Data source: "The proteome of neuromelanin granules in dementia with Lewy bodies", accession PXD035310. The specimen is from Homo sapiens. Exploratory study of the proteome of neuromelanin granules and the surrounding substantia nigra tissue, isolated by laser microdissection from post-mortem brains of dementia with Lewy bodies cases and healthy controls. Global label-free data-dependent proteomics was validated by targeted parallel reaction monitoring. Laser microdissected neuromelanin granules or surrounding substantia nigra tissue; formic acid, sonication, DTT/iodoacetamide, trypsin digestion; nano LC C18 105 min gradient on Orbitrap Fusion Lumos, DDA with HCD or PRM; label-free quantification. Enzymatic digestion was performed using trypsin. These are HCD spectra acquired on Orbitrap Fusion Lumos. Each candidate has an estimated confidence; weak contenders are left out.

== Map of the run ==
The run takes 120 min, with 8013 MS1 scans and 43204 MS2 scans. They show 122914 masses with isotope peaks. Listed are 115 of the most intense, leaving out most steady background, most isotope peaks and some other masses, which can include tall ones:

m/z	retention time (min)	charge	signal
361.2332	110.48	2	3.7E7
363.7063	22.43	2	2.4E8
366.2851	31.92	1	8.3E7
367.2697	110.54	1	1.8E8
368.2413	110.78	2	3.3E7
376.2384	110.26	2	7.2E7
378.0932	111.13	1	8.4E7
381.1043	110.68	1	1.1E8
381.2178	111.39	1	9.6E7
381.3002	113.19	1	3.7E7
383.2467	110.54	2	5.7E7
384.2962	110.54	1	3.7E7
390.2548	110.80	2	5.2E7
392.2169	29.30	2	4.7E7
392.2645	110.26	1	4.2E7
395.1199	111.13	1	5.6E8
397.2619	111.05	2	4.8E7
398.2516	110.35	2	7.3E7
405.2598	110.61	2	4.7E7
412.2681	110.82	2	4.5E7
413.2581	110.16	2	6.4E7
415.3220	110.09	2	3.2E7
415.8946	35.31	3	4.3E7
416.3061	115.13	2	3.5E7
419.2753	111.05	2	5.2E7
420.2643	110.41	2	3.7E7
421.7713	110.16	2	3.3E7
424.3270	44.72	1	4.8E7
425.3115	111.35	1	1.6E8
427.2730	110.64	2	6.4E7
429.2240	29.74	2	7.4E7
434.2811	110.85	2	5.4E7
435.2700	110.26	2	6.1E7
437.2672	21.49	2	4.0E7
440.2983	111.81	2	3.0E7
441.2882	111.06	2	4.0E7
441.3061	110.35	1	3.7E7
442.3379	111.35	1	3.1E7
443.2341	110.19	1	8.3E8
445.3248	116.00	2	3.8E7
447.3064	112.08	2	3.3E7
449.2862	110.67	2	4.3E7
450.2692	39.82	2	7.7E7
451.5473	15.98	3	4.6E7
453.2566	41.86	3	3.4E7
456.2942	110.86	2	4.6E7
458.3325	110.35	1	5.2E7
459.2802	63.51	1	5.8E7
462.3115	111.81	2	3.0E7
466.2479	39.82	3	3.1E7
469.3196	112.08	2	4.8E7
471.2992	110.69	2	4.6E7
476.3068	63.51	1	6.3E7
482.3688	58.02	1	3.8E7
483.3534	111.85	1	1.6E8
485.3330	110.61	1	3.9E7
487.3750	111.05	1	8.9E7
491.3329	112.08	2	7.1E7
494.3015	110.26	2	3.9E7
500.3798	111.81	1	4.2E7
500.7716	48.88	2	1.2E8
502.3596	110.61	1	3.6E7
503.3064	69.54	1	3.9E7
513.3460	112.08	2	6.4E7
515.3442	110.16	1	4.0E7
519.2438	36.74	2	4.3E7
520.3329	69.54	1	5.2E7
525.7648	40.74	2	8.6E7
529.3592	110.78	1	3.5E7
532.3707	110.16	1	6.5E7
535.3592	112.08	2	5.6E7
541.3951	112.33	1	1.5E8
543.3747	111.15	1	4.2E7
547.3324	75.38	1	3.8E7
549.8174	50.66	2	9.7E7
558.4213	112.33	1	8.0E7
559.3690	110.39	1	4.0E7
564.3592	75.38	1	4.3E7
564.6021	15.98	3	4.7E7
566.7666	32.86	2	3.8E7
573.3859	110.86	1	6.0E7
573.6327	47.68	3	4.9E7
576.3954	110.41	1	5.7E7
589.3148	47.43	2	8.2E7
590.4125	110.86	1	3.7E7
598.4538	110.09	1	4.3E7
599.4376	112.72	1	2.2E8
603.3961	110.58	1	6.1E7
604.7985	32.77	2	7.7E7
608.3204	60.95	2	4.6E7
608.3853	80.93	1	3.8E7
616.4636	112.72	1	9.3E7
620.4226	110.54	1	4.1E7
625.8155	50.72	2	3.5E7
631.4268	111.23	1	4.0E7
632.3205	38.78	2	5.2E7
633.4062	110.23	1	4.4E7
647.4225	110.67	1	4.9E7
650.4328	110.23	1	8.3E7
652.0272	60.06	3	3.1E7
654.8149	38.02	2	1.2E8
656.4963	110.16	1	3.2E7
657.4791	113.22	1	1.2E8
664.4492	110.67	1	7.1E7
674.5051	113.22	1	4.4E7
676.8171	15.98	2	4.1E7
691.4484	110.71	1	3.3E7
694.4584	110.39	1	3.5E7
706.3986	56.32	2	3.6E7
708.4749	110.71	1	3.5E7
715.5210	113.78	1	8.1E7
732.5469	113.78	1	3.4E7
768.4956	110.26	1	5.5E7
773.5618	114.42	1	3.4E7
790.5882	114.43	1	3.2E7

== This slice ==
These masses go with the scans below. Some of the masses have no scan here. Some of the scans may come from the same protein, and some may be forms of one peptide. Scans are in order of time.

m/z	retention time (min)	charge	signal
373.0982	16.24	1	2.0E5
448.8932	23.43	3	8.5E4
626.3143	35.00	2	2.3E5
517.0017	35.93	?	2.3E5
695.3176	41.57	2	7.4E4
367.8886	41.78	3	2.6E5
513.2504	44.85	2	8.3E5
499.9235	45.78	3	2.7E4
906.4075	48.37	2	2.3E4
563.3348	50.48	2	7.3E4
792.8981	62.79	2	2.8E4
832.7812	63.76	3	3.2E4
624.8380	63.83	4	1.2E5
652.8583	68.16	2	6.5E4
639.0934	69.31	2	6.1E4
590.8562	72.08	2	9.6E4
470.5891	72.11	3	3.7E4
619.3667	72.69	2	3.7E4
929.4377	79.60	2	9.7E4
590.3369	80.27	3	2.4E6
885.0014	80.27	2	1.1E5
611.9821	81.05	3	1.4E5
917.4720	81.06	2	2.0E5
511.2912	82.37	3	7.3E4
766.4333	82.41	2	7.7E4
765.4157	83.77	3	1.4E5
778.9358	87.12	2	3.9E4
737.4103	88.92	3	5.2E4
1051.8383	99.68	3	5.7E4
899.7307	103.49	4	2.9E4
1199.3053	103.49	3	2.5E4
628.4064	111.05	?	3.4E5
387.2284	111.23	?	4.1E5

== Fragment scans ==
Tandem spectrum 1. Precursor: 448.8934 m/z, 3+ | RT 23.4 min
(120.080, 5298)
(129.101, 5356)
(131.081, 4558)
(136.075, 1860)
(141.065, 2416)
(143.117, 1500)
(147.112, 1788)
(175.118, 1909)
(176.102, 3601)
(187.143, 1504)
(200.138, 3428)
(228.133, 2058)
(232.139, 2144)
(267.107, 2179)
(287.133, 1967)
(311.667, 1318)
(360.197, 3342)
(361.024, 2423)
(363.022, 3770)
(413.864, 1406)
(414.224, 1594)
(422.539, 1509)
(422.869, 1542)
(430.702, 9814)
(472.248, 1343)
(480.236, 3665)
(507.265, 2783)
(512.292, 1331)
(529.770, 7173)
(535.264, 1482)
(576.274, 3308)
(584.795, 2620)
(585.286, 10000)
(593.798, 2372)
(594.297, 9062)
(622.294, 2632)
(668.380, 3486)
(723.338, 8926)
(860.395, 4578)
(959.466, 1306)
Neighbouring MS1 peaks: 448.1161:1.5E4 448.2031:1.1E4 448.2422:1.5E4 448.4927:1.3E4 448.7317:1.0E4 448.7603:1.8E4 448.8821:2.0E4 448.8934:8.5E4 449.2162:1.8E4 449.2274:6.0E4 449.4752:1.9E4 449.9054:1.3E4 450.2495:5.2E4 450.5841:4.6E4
Proposed sequence: [Carbamidomethyl]-TQVVHESFQGR
Certainty: 80%
Protein: Myelin-associated glycoprotein (MAG, P20916), if the peptide is right
Identified fragments: 120.080 [Imm-F] | 131.081 [a1] | 175.118 [y1] | 200.138 [internal QV-CO] | 228.133 [internal QV] | 232.139 [y2] | 267.107 [internal HE] | 287.133 [b2] | 311.667 [b5²⁺] | 360.197 [y3] | 430.702 [y7²⁺] | 480.236 [y8²⁺] | 507.265 [y4] | 529.770 [y9²⁺] | 584.795 [y10-H2O²⁺] | 585.286 [y10-NH3²⁺] | 593.798 [y10²⁺] | 594.297 [y5] | 723.338 [y6] | 860.395 [y7] | 959.466 [y8]

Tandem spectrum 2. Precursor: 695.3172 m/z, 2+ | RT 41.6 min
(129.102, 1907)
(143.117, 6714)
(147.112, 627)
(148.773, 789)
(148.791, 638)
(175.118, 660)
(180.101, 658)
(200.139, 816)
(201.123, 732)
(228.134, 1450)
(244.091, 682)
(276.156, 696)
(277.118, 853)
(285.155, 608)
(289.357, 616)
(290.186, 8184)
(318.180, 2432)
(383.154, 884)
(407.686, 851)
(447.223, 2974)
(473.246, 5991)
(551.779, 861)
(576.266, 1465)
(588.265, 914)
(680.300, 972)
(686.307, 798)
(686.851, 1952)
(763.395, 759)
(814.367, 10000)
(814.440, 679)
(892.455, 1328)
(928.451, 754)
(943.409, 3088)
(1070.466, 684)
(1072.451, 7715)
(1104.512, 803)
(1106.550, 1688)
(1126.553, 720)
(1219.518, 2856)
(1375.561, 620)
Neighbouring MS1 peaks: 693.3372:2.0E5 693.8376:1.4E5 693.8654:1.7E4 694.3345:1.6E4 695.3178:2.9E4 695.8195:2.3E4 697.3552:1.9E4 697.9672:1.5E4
Proposed sequence: [Carbamidomethyl]-LFEEPEDPSNR
Certainty: 85%
Protein: Serine/threonine-protein phosphatase 2A 55 kDa regulatory subunit B alpha isoform (PPP2R2A, P63151) (or a close relative)
Identified fragments: 143.117 [a1] | 175.118 [y1] | 277.118 [internal FE] | 290.186 [a2] | 318.180 [b2] | 407.686 [y7²⁺] | 447.223 [b3] | 473.246 [y4] | 576.266 [b4] | 686.307 [parent-H2O²⁺] | 814.367 [y7] | 943.409 [y8] | 1072.451 [y9] | 1219.518 [y10]

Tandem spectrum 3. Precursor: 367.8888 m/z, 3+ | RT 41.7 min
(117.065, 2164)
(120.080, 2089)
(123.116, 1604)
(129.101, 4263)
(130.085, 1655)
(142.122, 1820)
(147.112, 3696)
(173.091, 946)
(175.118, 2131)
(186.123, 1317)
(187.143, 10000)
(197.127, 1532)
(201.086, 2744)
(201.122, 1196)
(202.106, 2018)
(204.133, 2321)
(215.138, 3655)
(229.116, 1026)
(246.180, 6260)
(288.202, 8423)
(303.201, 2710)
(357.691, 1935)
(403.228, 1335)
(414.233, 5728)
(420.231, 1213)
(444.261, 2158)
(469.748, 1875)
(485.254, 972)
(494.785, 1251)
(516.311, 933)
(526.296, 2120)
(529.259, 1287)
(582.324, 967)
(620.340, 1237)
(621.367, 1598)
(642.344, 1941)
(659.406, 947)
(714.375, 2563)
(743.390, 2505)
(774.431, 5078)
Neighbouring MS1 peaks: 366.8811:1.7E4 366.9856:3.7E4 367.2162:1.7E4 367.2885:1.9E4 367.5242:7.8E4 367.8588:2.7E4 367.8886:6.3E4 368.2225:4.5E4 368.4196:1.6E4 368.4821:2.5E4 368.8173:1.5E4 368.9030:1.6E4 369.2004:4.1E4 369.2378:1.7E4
Proposed sequence: LTLDK[Carbamidomethyl]LDVK
Certainty: 40%
Alternatives: LTLDKLD[Carbamidomethyl]VK (30%)
Protein: Phosphoglycerate kinase 1 (PGK1, P00558), if the peptide is right
Identified fragments (best match): 129.101 [y1-H2O] | 130.085 [y1-NH3] | 147.112 [y1] | 187.143 [a2] | 197.127 [b2-H2O] | 215.138 [b2] | 246.180 [y2] | 414.233 [internal LDK[Carbamidomethyl]] | 420.231 [b7-NH3²⁺] | 444.261 [y7²⁺] | 494.785 [y8²⁺] | 529.259 [internal DK[Carbamidomethyl]LD] | 659.406 [y5] | 774.431 [y6]

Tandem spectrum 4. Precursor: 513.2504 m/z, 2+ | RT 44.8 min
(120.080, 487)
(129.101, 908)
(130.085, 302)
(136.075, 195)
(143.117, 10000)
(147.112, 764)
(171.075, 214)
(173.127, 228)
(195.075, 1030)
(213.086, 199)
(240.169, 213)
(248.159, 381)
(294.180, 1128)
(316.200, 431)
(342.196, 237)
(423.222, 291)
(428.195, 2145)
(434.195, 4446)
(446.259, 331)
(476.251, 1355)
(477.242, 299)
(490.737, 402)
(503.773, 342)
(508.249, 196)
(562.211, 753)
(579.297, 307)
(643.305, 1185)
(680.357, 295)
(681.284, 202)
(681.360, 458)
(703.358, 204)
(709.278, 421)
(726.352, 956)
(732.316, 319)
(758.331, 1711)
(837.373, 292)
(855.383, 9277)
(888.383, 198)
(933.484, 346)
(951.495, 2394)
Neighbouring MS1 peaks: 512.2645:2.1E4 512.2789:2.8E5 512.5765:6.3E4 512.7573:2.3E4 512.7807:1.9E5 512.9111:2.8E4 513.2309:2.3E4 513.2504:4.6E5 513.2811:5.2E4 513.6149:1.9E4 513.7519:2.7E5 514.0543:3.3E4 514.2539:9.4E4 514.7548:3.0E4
Proposed sequence: [Carbamidomethyl]-LPDGYEFK
Certainty: 90%
Protein: Galectin-1 (LGALS1, P09382)
Identified fragments: 120.080 [Imm-F] | 129.101 [y1-H2O] | 130.085 [y1-NH3] | 136.075 [Imm-Y] | 143.117 [a1] | 147.112 [y1] | 213.086 [internal PD] | 240.169 [a2] | 294.180 [y2] | 423.222 [y3] | 428.195 [y7²⁺] | 562.211 [internal PDGYE] | 643.305 [y5] | 709.278 [internal PDGYEF] | 732.316 [b6] | 758.331 [y6] | 837.373 [y7-H2O] | 855.383 [y7]

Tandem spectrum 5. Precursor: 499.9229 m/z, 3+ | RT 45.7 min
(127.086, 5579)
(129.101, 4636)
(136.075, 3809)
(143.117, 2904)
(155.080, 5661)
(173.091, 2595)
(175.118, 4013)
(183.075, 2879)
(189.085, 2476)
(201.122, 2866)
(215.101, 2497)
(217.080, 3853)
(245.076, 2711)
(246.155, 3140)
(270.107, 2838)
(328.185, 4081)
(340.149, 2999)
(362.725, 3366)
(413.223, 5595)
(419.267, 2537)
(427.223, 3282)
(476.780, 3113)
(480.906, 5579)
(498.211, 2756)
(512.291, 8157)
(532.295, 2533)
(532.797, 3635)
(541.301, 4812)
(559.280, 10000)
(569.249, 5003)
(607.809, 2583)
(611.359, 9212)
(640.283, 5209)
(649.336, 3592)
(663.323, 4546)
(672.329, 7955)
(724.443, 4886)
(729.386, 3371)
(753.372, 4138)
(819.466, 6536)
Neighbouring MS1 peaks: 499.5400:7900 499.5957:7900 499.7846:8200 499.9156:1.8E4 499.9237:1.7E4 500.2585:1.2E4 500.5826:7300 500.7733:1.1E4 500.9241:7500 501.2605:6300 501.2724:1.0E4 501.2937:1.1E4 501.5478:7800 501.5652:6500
Proposed sequence: EASEEDLLVVHTR
Certainty: 99%
Protein: Histone deacetylase 11 (HDAC11, Q96DB2)
Identified fragments: 173.091 [a2] | 175.118 [y1] | 183.075 [b2-H2O] | 270.107 [b3-H2O] | 362.725 [y6²⁺] | 413.223 [y3] | 419.267 [y7²⁺] | 476.780 [y8²⁺] | 512.291 [y4] | 532.295 [y9-H2O²⁺] | 541.301 [y9²⁺] | 611.359 [y5] | 649.336 [y11²⁺] | 724.443 [y6]

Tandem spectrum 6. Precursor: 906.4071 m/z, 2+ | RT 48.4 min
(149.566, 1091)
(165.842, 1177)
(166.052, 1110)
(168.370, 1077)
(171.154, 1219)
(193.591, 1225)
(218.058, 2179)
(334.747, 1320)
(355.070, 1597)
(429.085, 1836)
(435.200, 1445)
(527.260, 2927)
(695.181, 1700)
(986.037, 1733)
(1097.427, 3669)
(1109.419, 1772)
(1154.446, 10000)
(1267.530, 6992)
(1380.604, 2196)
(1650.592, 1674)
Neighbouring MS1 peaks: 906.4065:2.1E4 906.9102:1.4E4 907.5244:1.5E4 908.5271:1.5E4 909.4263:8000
Proposed sequence: GC[Carbamidomethyl]ITIIGGGD[Carbamidomethyl]TATC[Carbamidomethyl]C[Carbamidomethyl]AK
Certainty: 25%
Alternatives: GC[Carbamidomethyl]ITIIGGGDTATC[Carbamidomethyl]C[Carbamidomethyl]AK[Carbamidomethyl] (10%)
Protein: Phosphoglycerate kinase 1 (PGK1, P00558), if the peptide is right
Identified fragments (best match): 218.058 [b2] | 527.260 [b5-H2O] | 1097.427 [y10] | 1154.446 [y11] | 1267.530 [y12] | 1380.604 [y13]

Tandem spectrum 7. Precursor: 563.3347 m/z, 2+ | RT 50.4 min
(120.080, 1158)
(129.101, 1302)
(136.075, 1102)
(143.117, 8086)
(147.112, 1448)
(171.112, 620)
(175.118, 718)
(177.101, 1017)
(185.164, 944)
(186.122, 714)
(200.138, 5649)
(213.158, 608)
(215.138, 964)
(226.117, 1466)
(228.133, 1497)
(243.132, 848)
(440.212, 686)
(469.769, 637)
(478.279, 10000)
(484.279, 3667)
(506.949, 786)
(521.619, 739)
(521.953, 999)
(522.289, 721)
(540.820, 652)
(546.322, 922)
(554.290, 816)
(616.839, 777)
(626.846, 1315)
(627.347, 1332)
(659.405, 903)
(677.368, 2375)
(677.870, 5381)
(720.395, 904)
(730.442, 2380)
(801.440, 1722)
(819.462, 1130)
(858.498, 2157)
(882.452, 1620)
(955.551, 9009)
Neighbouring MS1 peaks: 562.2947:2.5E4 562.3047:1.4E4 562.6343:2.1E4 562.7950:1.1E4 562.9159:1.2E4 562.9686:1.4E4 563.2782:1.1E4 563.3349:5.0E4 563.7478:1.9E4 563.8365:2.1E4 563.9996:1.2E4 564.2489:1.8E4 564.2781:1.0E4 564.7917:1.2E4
Proposed sequence: [Carbamidomethyl]-IPQAIAQLSK
Certainty: 90%
Protein: NADH dehydrogenase [ubiquinone] 1 alpha subcomplex subunit 9, mitochondrial (NDUFA9, Q16795)
Identified fragments: 129.101 [y1-H2O] | 143.117 [a1] | 147.112 [y1] | 171.112 [b1] | 226.117 [internal PQ] | 469.769 [y9-NH3²⁺] | 478.279 [y9²⁺] | 546.322 [y5] | 659.405 [y6] | 730.442 [y7] | 858.498 [y8] | 955.551 [y9]

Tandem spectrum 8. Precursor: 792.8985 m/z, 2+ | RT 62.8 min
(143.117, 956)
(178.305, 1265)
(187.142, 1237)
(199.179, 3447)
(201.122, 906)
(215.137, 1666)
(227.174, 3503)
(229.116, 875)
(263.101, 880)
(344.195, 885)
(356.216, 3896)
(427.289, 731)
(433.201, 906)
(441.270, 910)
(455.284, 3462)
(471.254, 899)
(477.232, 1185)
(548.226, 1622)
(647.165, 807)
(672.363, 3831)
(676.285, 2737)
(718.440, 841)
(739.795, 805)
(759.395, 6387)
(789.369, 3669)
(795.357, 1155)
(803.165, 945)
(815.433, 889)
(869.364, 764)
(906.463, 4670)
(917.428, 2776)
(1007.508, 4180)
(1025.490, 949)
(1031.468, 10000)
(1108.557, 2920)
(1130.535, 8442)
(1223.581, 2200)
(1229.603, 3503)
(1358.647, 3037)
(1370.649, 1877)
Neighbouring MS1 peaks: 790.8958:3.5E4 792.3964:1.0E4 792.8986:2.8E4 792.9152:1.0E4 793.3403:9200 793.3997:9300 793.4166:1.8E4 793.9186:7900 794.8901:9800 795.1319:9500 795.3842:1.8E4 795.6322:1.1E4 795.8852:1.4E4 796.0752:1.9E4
Proposed sequence: LTFDTTFSPNTGK[Formyl]K
Certainty: 75%
Alternatives: LTFDTTFSPNTGKK[Formyl] (10%)
Protein: Non-selective voltage-gated ion channel VDAC2 (VDAC2, P45880)
Identified fragments (best match): 187.142 [a2] | 215.137 [b2] | 344.195 [b3-H2O] | 477.232 [b4] | 672.363 [y6] | 759.395 [y7] | 906.463 [y8] | 1007.508 [y9] | 1108.557 [y10] | 1223.581 [y11] | 1370.649 [y12]

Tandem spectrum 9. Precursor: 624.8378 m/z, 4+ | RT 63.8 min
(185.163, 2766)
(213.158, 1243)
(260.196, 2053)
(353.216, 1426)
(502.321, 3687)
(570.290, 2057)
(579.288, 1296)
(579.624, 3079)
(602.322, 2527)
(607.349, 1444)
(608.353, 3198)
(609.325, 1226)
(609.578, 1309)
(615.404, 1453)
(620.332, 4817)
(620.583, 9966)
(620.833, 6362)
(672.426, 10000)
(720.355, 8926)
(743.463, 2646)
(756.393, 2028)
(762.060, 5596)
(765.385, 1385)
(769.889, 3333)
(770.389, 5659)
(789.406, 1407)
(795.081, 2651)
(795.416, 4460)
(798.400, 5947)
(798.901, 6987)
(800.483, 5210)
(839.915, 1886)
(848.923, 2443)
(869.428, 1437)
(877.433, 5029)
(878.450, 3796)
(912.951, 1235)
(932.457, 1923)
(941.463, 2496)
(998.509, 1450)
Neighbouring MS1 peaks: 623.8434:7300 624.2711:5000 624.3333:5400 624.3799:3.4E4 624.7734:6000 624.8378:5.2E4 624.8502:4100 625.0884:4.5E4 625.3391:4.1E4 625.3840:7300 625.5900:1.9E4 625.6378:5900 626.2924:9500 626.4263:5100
Proposed sequence: IVSRPEELREDDVGTGAGLLEIK
Certainty: 99%
Protein: T-complex protein 1 subunit gamma (CCT3, P49368)
Identified fragments: 185.163 [a2] | 213.158 [b2] | 260.196 [y2] | 502.321 [y4] | 615.404 [y5] | 620.332 [parent-H2O⁴⁺] | 620.583 [parent-NH3⁴⁺] | 620.833 [parent-NH3⁴⁺ iso1] | 672.426 [y6] | 720.355 [b12²⁺] | 743.463 [y7] | 762.060 [y21³⁺] | 769.889 [b13²⁺] | 770.389 [b13²⁺ iso1] | 795.081 [y22³⁺] | 795.416 [y22³⁺ iso1] | 798.400 [b14²⁺] | 798.901 [b14²⁺ iso1] | 800.483 [y8] | 839.915 [b15-H2O²⁺] | 848.923 [b15²⁺] | 877.433 [b16²⁺] | 912.951 [b17²⁺] | 932.457 [b18-H2O²⁺] | 941.463 [b18²⁺]

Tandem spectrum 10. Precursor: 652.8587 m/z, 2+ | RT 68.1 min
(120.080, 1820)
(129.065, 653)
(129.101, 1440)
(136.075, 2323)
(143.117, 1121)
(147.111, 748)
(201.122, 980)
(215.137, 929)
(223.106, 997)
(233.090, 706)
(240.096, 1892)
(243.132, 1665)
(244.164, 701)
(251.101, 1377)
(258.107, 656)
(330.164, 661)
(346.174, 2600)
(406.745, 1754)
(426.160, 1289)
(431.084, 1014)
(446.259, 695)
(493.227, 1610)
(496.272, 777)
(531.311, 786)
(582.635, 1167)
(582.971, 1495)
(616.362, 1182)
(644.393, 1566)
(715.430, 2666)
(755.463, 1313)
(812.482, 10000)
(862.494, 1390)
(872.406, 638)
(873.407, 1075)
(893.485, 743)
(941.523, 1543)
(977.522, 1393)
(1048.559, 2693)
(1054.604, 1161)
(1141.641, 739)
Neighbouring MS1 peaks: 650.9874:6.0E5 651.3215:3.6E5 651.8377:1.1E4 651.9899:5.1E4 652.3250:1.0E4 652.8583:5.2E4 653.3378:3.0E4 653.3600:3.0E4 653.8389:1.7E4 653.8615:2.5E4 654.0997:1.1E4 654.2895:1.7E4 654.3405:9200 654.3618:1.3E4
Proposed sequence: YSLEPVAVE[Carbamidomethyl]LK
Certainty: 75%
Protein: Phosphoglycerate kinase 1 (PGK1, P00558), if the peptide is right
Identified fragments: 129.101 [y1-H2O] | 136.075 [Imm-Y] | 147.111 [y1] | 201.122 [internal SL] | 215.137 [internal LE-CO] | 223.106 [a2] | 233.090 [b2-H2O] | 243.132 [internal LE] | 251.101 [b2] | 330.164 [internal SLE] | 346.174 [b3-H2O] | 406.745 [y7²⁺] | 446.259 [y3] | 493.227 [b4] | 616.362 [y5] | 715.430 [y6] | 812.482 [y7] | 941.523 [y8] | 1054.604 [y9] | 1141.641 [y10]

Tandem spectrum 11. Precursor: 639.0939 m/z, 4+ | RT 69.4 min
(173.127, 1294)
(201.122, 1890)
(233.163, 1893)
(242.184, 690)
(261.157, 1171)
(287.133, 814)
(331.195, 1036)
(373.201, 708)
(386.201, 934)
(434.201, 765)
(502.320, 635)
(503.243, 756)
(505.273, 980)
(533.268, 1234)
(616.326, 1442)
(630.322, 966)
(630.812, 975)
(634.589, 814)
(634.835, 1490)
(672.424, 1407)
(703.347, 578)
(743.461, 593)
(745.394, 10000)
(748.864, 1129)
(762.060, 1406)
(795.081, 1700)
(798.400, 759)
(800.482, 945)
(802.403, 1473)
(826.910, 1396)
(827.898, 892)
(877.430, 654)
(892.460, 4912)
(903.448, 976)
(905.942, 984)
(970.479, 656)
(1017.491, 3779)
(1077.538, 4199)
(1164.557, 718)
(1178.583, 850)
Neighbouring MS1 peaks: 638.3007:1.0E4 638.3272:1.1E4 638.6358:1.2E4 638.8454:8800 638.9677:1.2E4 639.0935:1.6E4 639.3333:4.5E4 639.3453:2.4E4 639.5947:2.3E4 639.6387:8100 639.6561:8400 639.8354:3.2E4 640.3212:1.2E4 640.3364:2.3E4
Proposed sequence: none found

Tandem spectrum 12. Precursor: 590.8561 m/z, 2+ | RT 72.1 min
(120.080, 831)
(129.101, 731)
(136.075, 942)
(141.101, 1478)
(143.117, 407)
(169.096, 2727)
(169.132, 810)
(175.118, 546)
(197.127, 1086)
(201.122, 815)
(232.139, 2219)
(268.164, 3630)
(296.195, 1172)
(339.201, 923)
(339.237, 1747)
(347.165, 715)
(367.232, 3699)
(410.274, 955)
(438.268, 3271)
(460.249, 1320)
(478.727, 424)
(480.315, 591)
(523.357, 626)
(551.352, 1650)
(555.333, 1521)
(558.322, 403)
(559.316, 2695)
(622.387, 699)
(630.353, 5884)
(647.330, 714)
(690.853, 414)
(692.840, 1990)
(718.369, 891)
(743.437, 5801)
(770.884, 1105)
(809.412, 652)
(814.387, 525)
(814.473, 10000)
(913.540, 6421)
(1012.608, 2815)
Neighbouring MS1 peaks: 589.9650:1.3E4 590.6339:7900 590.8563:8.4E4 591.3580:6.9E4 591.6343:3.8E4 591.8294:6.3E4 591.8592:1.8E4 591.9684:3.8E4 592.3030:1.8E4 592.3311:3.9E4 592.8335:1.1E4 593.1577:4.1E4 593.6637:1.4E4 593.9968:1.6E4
Proposed sequence: APVVAIAVLDGR
Certainty: 99%
Protein: Lethal(2) giant larvae protein homolog 1 (LLGL1, Q15334)
Identified fragments: 141.101 [a2] | 169.096 [b2] | 169.132 [internal PV-CO] | 175.118 [y1] | 197.127 [internal PV] | 232.139 [y2] | 268.164 [b3] | 296.195 [internal PVV] | 339.237 [a4] | 347.165 [y3] | 367.232 [b4] | 410.274 [a5] | 438.268 [b5] | 460.249 [y4] | 480.315 [internal PVVAI] | 523.357 [a6] | 551.352 [b6] | 555.333 [y11²⁺] | 559.316 [y5] | 622.387 [b7] | 630.353 [y6] | 743.437 [y7] | 814.473 [y8] | 913.540 [y9] | 1012.608 [y10]

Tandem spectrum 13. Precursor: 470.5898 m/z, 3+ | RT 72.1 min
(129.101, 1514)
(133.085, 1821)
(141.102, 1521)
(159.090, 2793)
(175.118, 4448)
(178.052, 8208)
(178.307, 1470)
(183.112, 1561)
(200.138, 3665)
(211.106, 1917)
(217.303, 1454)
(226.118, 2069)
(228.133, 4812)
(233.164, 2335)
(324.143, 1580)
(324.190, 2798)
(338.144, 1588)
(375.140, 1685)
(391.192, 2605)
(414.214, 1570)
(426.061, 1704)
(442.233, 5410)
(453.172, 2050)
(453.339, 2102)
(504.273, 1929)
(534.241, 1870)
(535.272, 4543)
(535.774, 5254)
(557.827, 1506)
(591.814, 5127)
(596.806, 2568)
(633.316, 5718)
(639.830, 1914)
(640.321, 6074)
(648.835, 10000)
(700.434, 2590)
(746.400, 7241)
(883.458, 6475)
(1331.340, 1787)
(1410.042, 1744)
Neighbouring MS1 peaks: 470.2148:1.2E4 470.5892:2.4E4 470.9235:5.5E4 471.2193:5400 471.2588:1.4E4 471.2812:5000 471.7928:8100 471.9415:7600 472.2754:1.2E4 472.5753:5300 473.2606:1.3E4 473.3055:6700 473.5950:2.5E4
Proposed sequence: INLWHLEITDR
Certainty: 99%
Protein: Serine/threonine-protein phosphatase 2A 55 kDa regulatory subunit B alpha isoform (PPP2R2A, P63151) (or a close relative)
Identified fragments: 159.090 [Imm-W] | 175.118 [y1] | 200.138 [a2] | 211.106 [b2-NH3] | 228.133 [b2] | 324.143 [internal WH] | 324.190 [b3-NH3] | 391.192 [y3] | 414.214 [internal NLW] | 442.233 [y7²⁺] | 504.273 [y4] | 535.272 [y8²⁺] | 535.774 [y8²⁺ iso1] | 591.814 [y9²⁺] | 633.316 [y5] | 639.830 [y10-H2O²⁺] | 640.321 [y10-NH3²⁺] | 648.835 [y10²⁺] | 746.400 [y6] | 883.458 [y7]

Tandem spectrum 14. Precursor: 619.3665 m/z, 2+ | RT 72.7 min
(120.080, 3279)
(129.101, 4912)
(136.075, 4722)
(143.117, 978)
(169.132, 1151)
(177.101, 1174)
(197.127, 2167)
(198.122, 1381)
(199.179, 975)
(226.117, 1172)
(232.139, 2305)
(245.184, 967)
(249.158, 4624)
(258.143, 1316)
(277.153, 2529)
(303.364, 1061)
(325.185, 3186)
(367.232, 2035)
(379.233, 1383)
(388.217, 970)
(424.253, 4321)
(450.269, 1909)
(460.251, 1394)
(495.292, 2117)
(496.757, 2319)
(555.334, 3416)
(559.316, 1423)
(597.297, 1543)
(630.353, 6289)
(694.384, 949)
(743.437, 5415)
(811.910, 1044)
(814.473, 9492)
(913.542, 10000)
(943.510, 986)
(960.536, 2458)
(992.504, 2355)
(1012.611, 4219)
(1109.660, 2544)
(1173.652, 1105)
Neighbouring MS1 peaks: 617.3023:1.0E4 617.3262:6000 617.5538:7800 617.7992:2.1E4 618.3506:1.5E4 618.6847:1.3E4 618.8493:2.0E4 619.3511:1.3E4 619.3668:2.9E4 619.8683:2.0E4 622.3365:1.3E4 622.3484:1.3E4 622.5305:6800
Compared with scan 12, this peptide measures about 57.02 Da heavier. Shared peaks include that scan's y4, y5, y6, y7, y8, y9, y10 and y11²⁺. Moved by the same mass: scan 12's b2 to 226.117, b3 to 325.185, b4 to 424.253, b5 to 495.292.
Proposed sequence: [Carbamidomethyl]-APVVAIAVLDGR
Certainty: 90%
Protein: Lethal(2) giant larvae protein homolog 1 (LLGL1, Q15334)
Identified fragments: 169.132 [internal PV-CO] | 197.127 [internal PV] | 198.122 [a2] | 226.117 [b2] | 232.139 [y2] | 325.185 [b3] | 367.232 [internal PVVA] | 424.253 [b4] | 460.251 [y4] | 495.292 [b5] | 555.334 [y11²⁺] | 559.316 [y5] | 630.353 [y6] | 743.437 [y7] | 814.473 [y8] | 913.542 [y9] | 1012.611 [y10] | 1109.660 [y11]

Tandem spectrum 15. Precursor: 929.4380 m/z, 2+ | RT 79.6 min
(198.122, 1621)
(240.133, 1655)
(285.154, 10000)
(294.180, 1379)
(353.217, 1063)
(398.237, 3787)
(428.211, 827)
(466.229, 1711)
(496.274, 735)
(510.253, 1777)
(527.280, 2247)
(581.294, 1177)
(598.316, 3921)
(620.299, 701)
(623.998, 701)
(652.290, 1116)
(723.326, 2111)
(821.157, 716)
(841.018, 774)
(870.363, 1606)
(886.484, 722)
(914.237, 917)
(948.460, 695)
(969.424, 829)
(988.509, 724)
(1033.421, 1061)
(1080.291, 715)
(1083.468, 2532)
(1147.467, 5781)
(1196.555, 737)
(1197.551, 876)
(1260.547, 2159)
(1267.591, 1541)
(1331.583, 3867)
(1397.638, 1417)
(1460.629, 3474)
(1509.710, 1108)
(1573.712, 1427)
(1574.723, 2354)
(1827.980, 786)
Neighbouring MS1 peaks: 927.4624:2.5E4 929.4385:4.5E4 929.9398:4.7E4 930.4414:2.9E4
Proposed sequence: [Carbamidomethyl]-LNLEAINYM[Oxidation]AADGDFK
Certainty: 65%
Protein: Galectin-1 (LGALS1, P09382), if the peptide is right
Identified fragments: 285.154 [b2] | 294.180 [y2] | 398.237 [b3] | 428.211 [internal NLEA] | 466.229 [y4] | 510.253 [b4-NH3] | 527.280 [b4] | 581.294 [b5-NH3] | 598.316 [b5] | 652.290 [y6] | 723.326 [y7] | 870.363 [y8] | 969.424 [y9-CH4SO] | 988.509 [b8] | 1033.421 [y9] | 1083.468 [y10-CH4SO] | 1147.467 [y10] | 1196.555 [y11-CH4SO] | 1197.551 [y11-CH4SO iso1] | 1260.547 [y11] | 1267.591 [y12-CH4SO] | 1331.583 [y12] | 1460.629 [y13] | 1509.710 [y14-CH4SO] | 1573.712 [y14] | 1574.723 [y14 iso1]

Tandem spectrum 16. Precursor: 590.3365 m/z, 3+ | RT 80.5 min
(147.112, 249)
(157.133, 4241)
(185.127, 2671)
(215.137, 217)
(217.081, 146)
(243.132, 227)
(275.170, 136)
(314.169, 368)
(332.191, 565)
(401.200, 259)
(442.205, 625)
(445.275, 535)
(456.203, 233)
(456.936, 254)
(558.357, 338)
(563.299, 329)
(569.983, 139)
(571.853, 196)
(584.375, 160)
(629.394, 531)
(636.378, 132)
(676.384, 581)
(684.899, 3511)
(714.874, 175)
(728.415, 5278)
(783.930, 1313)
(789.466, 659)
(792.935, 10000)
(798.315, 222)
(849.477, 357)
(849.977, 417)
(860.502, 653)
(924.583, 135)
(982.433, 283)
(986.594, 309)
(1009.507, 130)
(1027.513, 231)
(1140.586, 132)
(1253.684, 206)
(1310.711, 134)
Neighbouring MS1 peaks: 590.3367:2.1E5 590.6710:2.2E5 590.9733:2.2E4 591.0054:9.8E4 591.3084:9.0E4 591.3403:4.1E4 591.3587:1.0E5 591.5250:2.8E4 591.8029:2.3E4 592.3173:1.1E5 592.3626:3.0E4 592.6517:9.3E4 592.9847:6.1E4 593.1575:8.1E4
Proposed sequence: ALESPERPFLAILGGAK
Certainty: 99%
Protein: Phosphoglycerate kinase 1 (PGK1, P00558)
Identified fragments: 147.112 [y1] | 157.133 [a2] | 185.127 [b2] | 215.137 [internal LE-CO] | 217.081 [internal ES] | 243.132 [internal LE] | 275.170 [y3] | 314.169 [b3] | 332.191 [y4] | 401.200 [b4] | 445.275 [y5] | 558.357 [y6] | 571.853 [y11²⁺] | 629.394 [y7] | 636.378 [y12²⁺] | 676.384 [y13-NH3²⁺] | 684.899 [y13²⁺] | 728.415 [y14²⁺] | 783.930 [y15-H2O²⁺] | 792.935 [y15²⁺] | 849.477 [y16²⁺] | 849.977 [y16²⁺ iso1] | 986.594 [y10] | 1009.507 [b9-H2O] | 1027.513 [b9] | 1140.586 [b10]

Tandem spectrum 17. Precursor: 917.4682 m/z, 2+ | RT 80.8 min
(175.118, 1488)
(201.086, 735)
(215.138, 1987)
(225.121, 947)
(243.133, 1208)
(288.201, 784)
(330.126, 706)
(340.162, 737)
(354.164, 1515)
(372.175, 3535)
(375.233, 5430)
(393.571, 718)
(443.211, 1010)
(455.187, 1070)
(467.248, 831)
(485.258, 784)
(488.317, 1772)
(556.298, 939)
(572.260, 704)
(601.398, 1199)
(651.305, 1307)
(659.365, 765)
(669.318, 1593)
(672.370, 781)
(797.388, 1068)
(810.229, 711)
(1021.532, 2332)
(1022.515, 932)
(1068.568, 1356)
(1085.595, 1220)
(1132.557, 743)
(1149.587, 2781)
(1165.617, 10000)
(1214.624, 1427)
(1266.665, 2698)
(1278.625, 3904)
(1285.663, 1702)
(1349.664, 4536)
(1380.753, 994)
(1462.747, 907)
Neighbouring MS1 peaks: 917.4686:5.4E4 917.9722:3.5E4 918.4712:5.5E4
Proposed sequence: EIEIAEQDM[Oxidation]SALISLR
Certainty: 99%
Protein: S-adenosylhomocysteine hydrolase-like protein 1 (AHCYL1, O43865)
Identified fragments: 175.118 [y1] | 201.086 [internal AE] | 215.138 [a2] | 225.121 [b2-H2O] | 243.133 [b2] | 288.201 [y2] | 354.164 [b3-H2O] | 372.175 [b3] | 375.233 [y3] | 443.211 [internal EIAE] | 467.248 [b4-H2O] | 485.258 [b4] | 488.317 [y4] | 556.298 [b5] | 601.398 [y5] | 1021.532 [y9] | 1085.595 [y10-CH4SO] | 1132.557 [y10-NH3] | 1149.587 [y10] | 1214.624 [y11-CH4SO] | 1278.625 [y11] | 1285.663 [y12-CH4SO] | 1349.664 [y12] | 1462.747 [y13]

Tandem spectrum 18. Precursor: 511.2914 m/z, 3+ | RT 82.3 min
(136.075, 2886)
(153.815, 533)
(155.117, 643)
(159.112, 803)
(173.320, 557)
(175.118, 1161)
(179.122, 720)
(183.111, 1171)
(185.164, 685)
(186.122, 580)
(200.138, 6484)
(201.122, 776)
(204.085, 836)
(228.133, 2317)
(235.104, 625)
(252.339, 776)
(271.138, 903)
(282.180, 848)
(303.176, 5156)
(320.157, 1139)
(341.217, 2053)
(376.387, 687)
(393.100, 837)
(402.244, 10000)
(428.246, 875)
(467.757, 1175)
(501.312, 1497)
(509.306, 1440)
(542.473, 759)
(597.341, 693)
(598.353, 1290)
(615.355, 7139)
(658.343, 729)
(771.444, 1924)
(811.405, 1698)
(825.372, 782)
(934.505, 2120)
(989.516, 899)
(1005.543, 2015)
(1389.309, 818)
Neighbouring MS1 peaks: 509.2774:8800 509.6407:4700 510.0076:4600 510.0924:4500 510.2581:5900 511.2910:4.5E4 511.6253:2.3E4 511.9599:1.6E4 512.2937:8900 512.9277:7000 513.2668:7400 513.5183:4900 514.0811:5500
Proposed sequence: RLTRAFQWAVQR
Certainty: 90%
Protein: Alanine- and arginine-rich domain-containing protein (AARD, Q4LEZ3)
Identified fragments: 175.118 [y1] | 186.122 [b3²⁺] | 200.138 [internal VQ-CO] | 228.133 [internal VQ] | 303.176 [y2] | 402.244 [y3] | 428.246 [b7-H2O²⁺] | 467.757 [y7²⁺] | 615.355 [b10²⁺] | 934.505 [y7] | 1005.543 [y8]

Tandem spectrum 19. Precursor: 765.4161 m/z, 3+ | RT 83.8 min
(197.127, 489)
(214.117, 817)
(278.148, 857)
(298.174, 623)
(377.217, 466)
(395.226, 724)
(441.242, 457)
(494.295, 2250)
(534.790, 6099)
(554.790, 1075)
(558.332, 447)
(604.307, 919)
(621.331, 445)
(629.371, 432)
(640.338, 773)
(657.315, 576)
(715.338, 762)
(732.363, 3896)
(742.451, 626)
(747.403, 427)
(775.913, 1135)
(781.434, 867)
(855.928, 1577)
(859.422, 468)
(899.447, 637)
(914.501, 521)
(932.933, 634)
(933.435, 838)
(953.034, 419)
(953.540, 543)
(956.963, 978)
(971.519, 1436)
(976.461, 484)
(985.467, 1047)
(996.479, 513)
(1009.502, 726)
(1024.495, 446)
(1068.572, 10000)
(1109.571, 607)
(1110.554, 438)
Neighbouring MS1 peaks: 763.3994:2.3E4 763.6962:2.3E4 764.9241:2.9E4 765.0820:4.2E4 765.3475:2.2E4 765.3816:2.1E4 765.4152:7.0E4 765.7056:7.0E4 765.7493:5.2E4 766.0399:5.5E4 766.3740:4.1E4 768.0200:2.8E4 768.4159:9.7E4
Proposed sequence: none found

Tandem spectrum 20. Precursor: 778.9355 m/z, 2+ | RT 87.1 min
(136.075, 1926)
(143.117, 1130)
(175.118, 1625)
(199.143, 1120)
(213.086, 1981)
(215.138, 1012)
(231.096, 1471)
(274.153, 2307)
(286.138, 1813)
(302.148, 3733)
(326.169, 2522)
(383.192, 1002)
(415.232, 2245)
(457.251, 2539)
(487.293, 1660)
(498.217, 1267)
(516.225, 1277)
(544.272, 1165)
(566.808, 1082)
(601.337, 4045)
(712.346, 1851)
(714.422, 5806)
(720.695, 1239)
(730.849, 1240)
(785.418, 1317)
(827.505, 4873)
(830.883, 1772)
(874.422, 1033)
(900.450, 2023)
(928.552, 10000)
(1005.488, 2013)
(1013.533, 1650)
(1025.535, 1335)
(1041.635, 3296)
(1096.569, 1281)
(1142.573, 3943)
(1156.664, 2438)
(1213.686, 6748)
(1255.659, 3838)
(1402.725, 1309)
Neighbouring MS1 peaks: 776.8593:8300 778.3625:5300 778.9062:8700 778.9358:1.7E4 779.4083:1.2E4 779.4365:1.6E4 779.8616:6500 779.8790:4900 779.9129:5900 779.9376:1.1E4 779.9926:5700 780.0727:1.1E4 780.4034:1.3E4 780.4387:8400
Proposed sequence: ETIGDLTILNAQLR
Certainty: 99%
Protein: Contactin-2 (CNTN2, Q02246)
Identified fragments: 175.118 [y1] | 213.086 [b2-H2O] | 215.138 [internal TI] | 231.096 [b2] | 286.138 [internal IGD] | 326.169 [b3-H2O] | 383.192 [b4-H2O] | 487.293 [y4] | 498.217 [b5-H2O] | 516.225 [b5] | 601.337 [y5] | 712.346 [b7-H2O] | 714.422 [y6] | 827.505 [y7] | 928.552 [y8] | 1041.635 [y9] | 1156.664 [y10] | 1213.686 [y11]

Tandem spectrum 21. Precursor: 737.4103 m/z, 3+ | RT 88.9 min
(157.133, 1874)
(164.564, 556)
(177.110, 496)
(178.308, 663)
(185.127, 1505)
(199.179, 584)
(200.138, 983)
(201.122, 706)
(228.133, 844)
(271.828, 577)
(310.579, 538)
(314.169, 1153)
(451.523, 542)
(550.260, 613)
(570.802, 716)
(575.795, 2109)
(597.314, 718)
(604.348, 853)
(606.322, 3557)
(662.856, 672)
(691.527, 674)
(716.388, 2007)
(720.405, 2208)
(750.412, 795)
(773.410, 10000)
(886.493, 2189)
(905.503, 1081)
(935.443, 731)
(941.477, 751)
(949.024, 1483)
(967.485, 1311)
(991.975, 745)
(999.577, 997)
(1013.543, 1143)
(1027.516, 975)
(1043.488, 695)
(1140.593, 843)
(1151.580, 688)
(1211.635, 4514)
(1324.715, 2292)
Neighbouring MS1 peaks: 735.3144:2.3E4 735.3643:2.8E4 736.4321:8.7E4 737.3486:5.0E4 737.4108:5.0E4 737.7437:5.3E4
Proposed sequence: ALESPERPFLAILGGAK[Formyl]VADK
Certainty: 35%
Protein: Phosphoglycerate kinase 1 (PGK1, P00558), if the peptide is right
Identified fragments: 157.133 [a2] | 185.127 [b2] | 200.138 [internal AK[Formyl]-CO] | 228.133 [internal AK[Formyl]] | 314.169 [b3] | 570.802 [b10²⁺] | 597.314 [b11-H2O²⁺] | 606.322 [b11²⁺] | 662.856 [b12²⁺] | 716.388 [y7] | 773.410 [y8] | 886.493 [y9] | 905.503 [y17²⁺] | 949.024 [y18²⁺] | 999.577 [y10] | 1013.543 [y19²⁺] | 1027.516 [b9] | 1140.593 [b10] | 1211.635 [b11] | 1324.715 [b12]

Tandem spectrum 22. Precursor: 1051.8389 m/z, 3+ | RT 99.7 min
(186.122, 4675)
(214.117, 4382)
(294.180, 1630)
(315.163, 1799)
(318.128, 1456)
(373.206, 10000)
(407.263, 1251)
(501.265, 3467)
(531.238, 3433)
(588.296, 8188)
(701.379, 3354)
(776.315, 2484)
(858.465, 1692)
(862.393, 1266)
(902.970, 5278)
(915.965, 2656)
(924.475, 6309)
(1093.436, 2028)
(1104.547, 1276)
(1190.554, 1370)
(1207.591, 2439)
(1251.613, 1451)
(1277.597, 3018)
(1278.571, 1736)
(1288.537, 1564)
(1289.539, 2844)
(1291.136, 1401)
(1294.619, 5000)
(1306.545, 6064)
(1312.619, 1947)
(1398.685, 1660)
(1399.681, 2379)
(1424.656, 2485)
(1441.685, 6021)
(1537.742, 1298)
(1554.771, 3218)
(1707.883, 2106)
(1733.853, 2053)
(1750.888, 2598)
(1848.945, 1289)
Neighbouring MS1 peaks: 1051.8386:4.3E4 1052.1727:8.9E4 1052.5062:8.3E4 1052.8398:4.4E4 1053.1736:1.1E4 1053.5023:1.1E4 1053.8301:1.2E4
Proposed sequence: NVTESPSFSAGDNPPVLFSSDFR[Deamidated]ISGAPEK
Certainty: 90%
Protein: Myelin-associated glycoprotein (MAG, P20916)
Identified fragments: 186.122 [a2] | 214.117 [b2] | 294.180 [internal PPV] | 315.163 [b3] | 318.128 [internal TES] | 373.206 [y3] | 407.263 [internal PPVL] | 501.265 [y5] | 531.238 [b5] | 588.296 [y6] | 701.379 [y7] | 858.465 [y8] | 862.393 [b8] | 915.965 [y17-NH3²⁺] | 924.475 [y17²⁺] | 1190.554 [y11-NH3] | 1207.591 [y11] | 1277.597 [y12-NH3] | 1288.537 [b13-H2O] | 1294.619 [y12] | 1306.545 [b13] | 1424.656 [y13-NH3] | 1441.685 [y13] | 1537.742 [y14-NH3] | 1554.771 [y14] | 1733.853 [y16-NH3] | 1750.888 [y16]

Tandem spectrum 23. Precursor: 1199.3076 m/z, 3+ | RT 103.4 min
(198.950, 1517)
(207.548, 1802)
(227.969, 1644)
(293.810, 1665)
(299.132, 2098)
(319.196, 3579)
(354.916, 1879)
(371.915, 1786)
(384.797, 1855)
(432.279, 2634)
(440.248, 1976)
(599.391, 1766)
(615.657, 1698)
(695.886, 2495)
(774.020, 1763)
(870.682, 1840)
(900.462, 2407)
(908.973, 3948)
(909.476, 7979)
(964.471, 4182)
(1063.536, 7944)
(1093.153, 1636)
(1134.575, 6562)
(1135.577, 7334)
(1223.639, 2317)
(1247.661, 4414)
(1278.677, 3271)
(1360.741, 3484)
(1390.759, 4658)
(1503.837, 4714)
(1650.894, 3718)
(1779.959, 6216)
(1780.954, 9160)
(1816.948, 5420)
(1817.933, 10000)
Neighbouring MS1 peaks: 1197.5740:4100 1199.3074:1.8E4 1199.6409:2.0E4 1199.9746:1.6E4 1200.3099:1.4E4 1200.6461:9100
Proposed sequence: GITSVVPSHQATVLLFEPSNGTLLAVM[Oxidation]DGNVITAK
Certainty: 90%
Protein: Ketimine reductase mu-crystallin (CRYM, Q14894)
Identified fragments: 299.132 [internal PSN] | 319.196 [y3] | 432.279 [y4] | 440.248 [b5-H2O] | 695.886 [b14²⁺] | 900.462 [y18-NH3²⁺] | 908.973 [y18²⁺] | 909.476 [y18²⁺ iso1] | 964.471 [y9] | 1063.536 [y10] | 1134.575 [y11] | 1135.577 [y11 iso1] | 1247.661 [y12] | 1360.741 [y13] | 1390.759 [b14] | 1503.837 [b15] | 1650.894 [b16] | 1779.959 [b17] | 1780.954 [b17 iso1] | 1816.948 [y18]

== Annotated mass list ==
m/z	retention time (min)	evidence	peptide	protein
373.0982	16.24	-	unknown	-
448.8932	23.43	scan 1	[Carbamidomethyl]-TQVVHESFQGR (uncertain)	MAG, if the peptide is right
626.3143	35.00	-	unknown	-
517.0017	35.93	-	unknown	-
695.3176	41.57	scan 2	[Carbamidomethyl]-LFEEPEDPSNR	PPP2R2A (or a close relative)
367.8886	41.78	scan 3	LTLDK[Carbamidomethyl]LDVK (only a guess)	PGK1, if the peptide is right
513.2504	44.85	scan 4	[Carbamidomethyl]-LPDGYEFK	LGALS1
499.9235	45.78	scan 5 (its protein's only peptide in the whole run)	EASEEDLLVVHTR	HDAC11 (rests on one peptide)
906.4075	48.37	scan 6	GC[Carbamidomethyl]ITIIGGGD[Carbamidomethyl]TATC[Carbamidomethyl]C[Carbamidomethyl]AK (only a guess)	PGK1, if the peptide is right
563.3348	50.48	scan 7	[Carbamidomethyl]-IPQAIAQLSK	NDUFA9
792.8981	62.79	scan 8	LTFDTTFSPNTGK[Formyl]K (site uncertain)	VDAC2
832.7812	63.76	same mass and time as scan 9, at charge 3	IVSRPEELREDDVGTGAGLLEIK	CCT3
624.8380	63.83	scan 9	IVSRPEELREDDVGTGAGLLEIK	CCT3
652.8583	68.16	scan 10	YSLEPVAVE[Carbamidomethyl]LK (uncertain)	PGK1, if the peptide is right
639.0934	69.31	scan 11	unknown	-
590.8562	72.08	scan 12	APVVAIAVLDGR	LLGL1
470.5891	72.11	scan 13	INLWHLEITDR	PPP2R2A (or a close relative)
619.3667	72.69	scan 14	[Carbamidomethyl]-APVVAIAVLDGR	LLGL1
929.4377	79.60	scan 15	[Carbamidomethyl]-LNLEAINYM[Oxidation]AADGDFK (uncertain)	LGALS1, if the peptide is right
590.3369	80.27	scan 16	ALESPERPFLAILGGAK	PGK1
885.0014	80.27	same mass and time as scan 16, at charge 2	ALESPERPFLAILGGAK	PGK1
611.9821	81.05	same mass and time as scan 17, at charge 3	EIEIAEQDM[Oxidation]SALISLR	AHCYL1
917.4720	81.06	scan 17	EIEIAEQDM[Oxidation]SALISLR	AHCYL1
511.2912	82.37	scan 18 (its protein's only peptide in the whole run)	RLTRAFQWAVQR	AARD (rests on one peptide)
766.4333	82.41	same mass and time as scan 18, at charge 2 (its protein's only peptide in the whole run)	RLTRAFQWAVQR	AARD (rests on one peptide)
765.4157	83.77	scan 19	unknown	-
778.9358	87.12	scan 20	ETIGDLTILNAQLR	CNTN2
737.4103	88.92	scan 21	ALESPERPFLAILGGAK[Formyl]VADK (only a guess)	PGK1, if the peptide is right
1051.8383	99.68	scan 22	NVTESPSFSAGDNPPVLFSSDFR[Deamidated]ISGAPEK	MAG
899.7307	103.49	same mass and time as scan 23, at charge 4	GITSVVPSHQATVLLFEPSNGTLLAVM[Oxidation]DGNVITAK	CRYM
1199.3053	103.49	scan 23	GITSVVPSHQATVLLFEPSNGTLLAVM[Oxidation]DGNVITAK	CRYM
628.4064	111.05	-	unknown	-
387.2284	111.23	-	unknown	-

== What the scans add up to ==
- Scans 2 and 13: 2 peptides of Serine/threonine-protein phosphatase 2A 55 kDa regulatory subunit B alpha isoform (PPP2R2A, P63151). These scans cover residues 200-210 and 268-278 of its 447 residues. Each could also come from a close relative.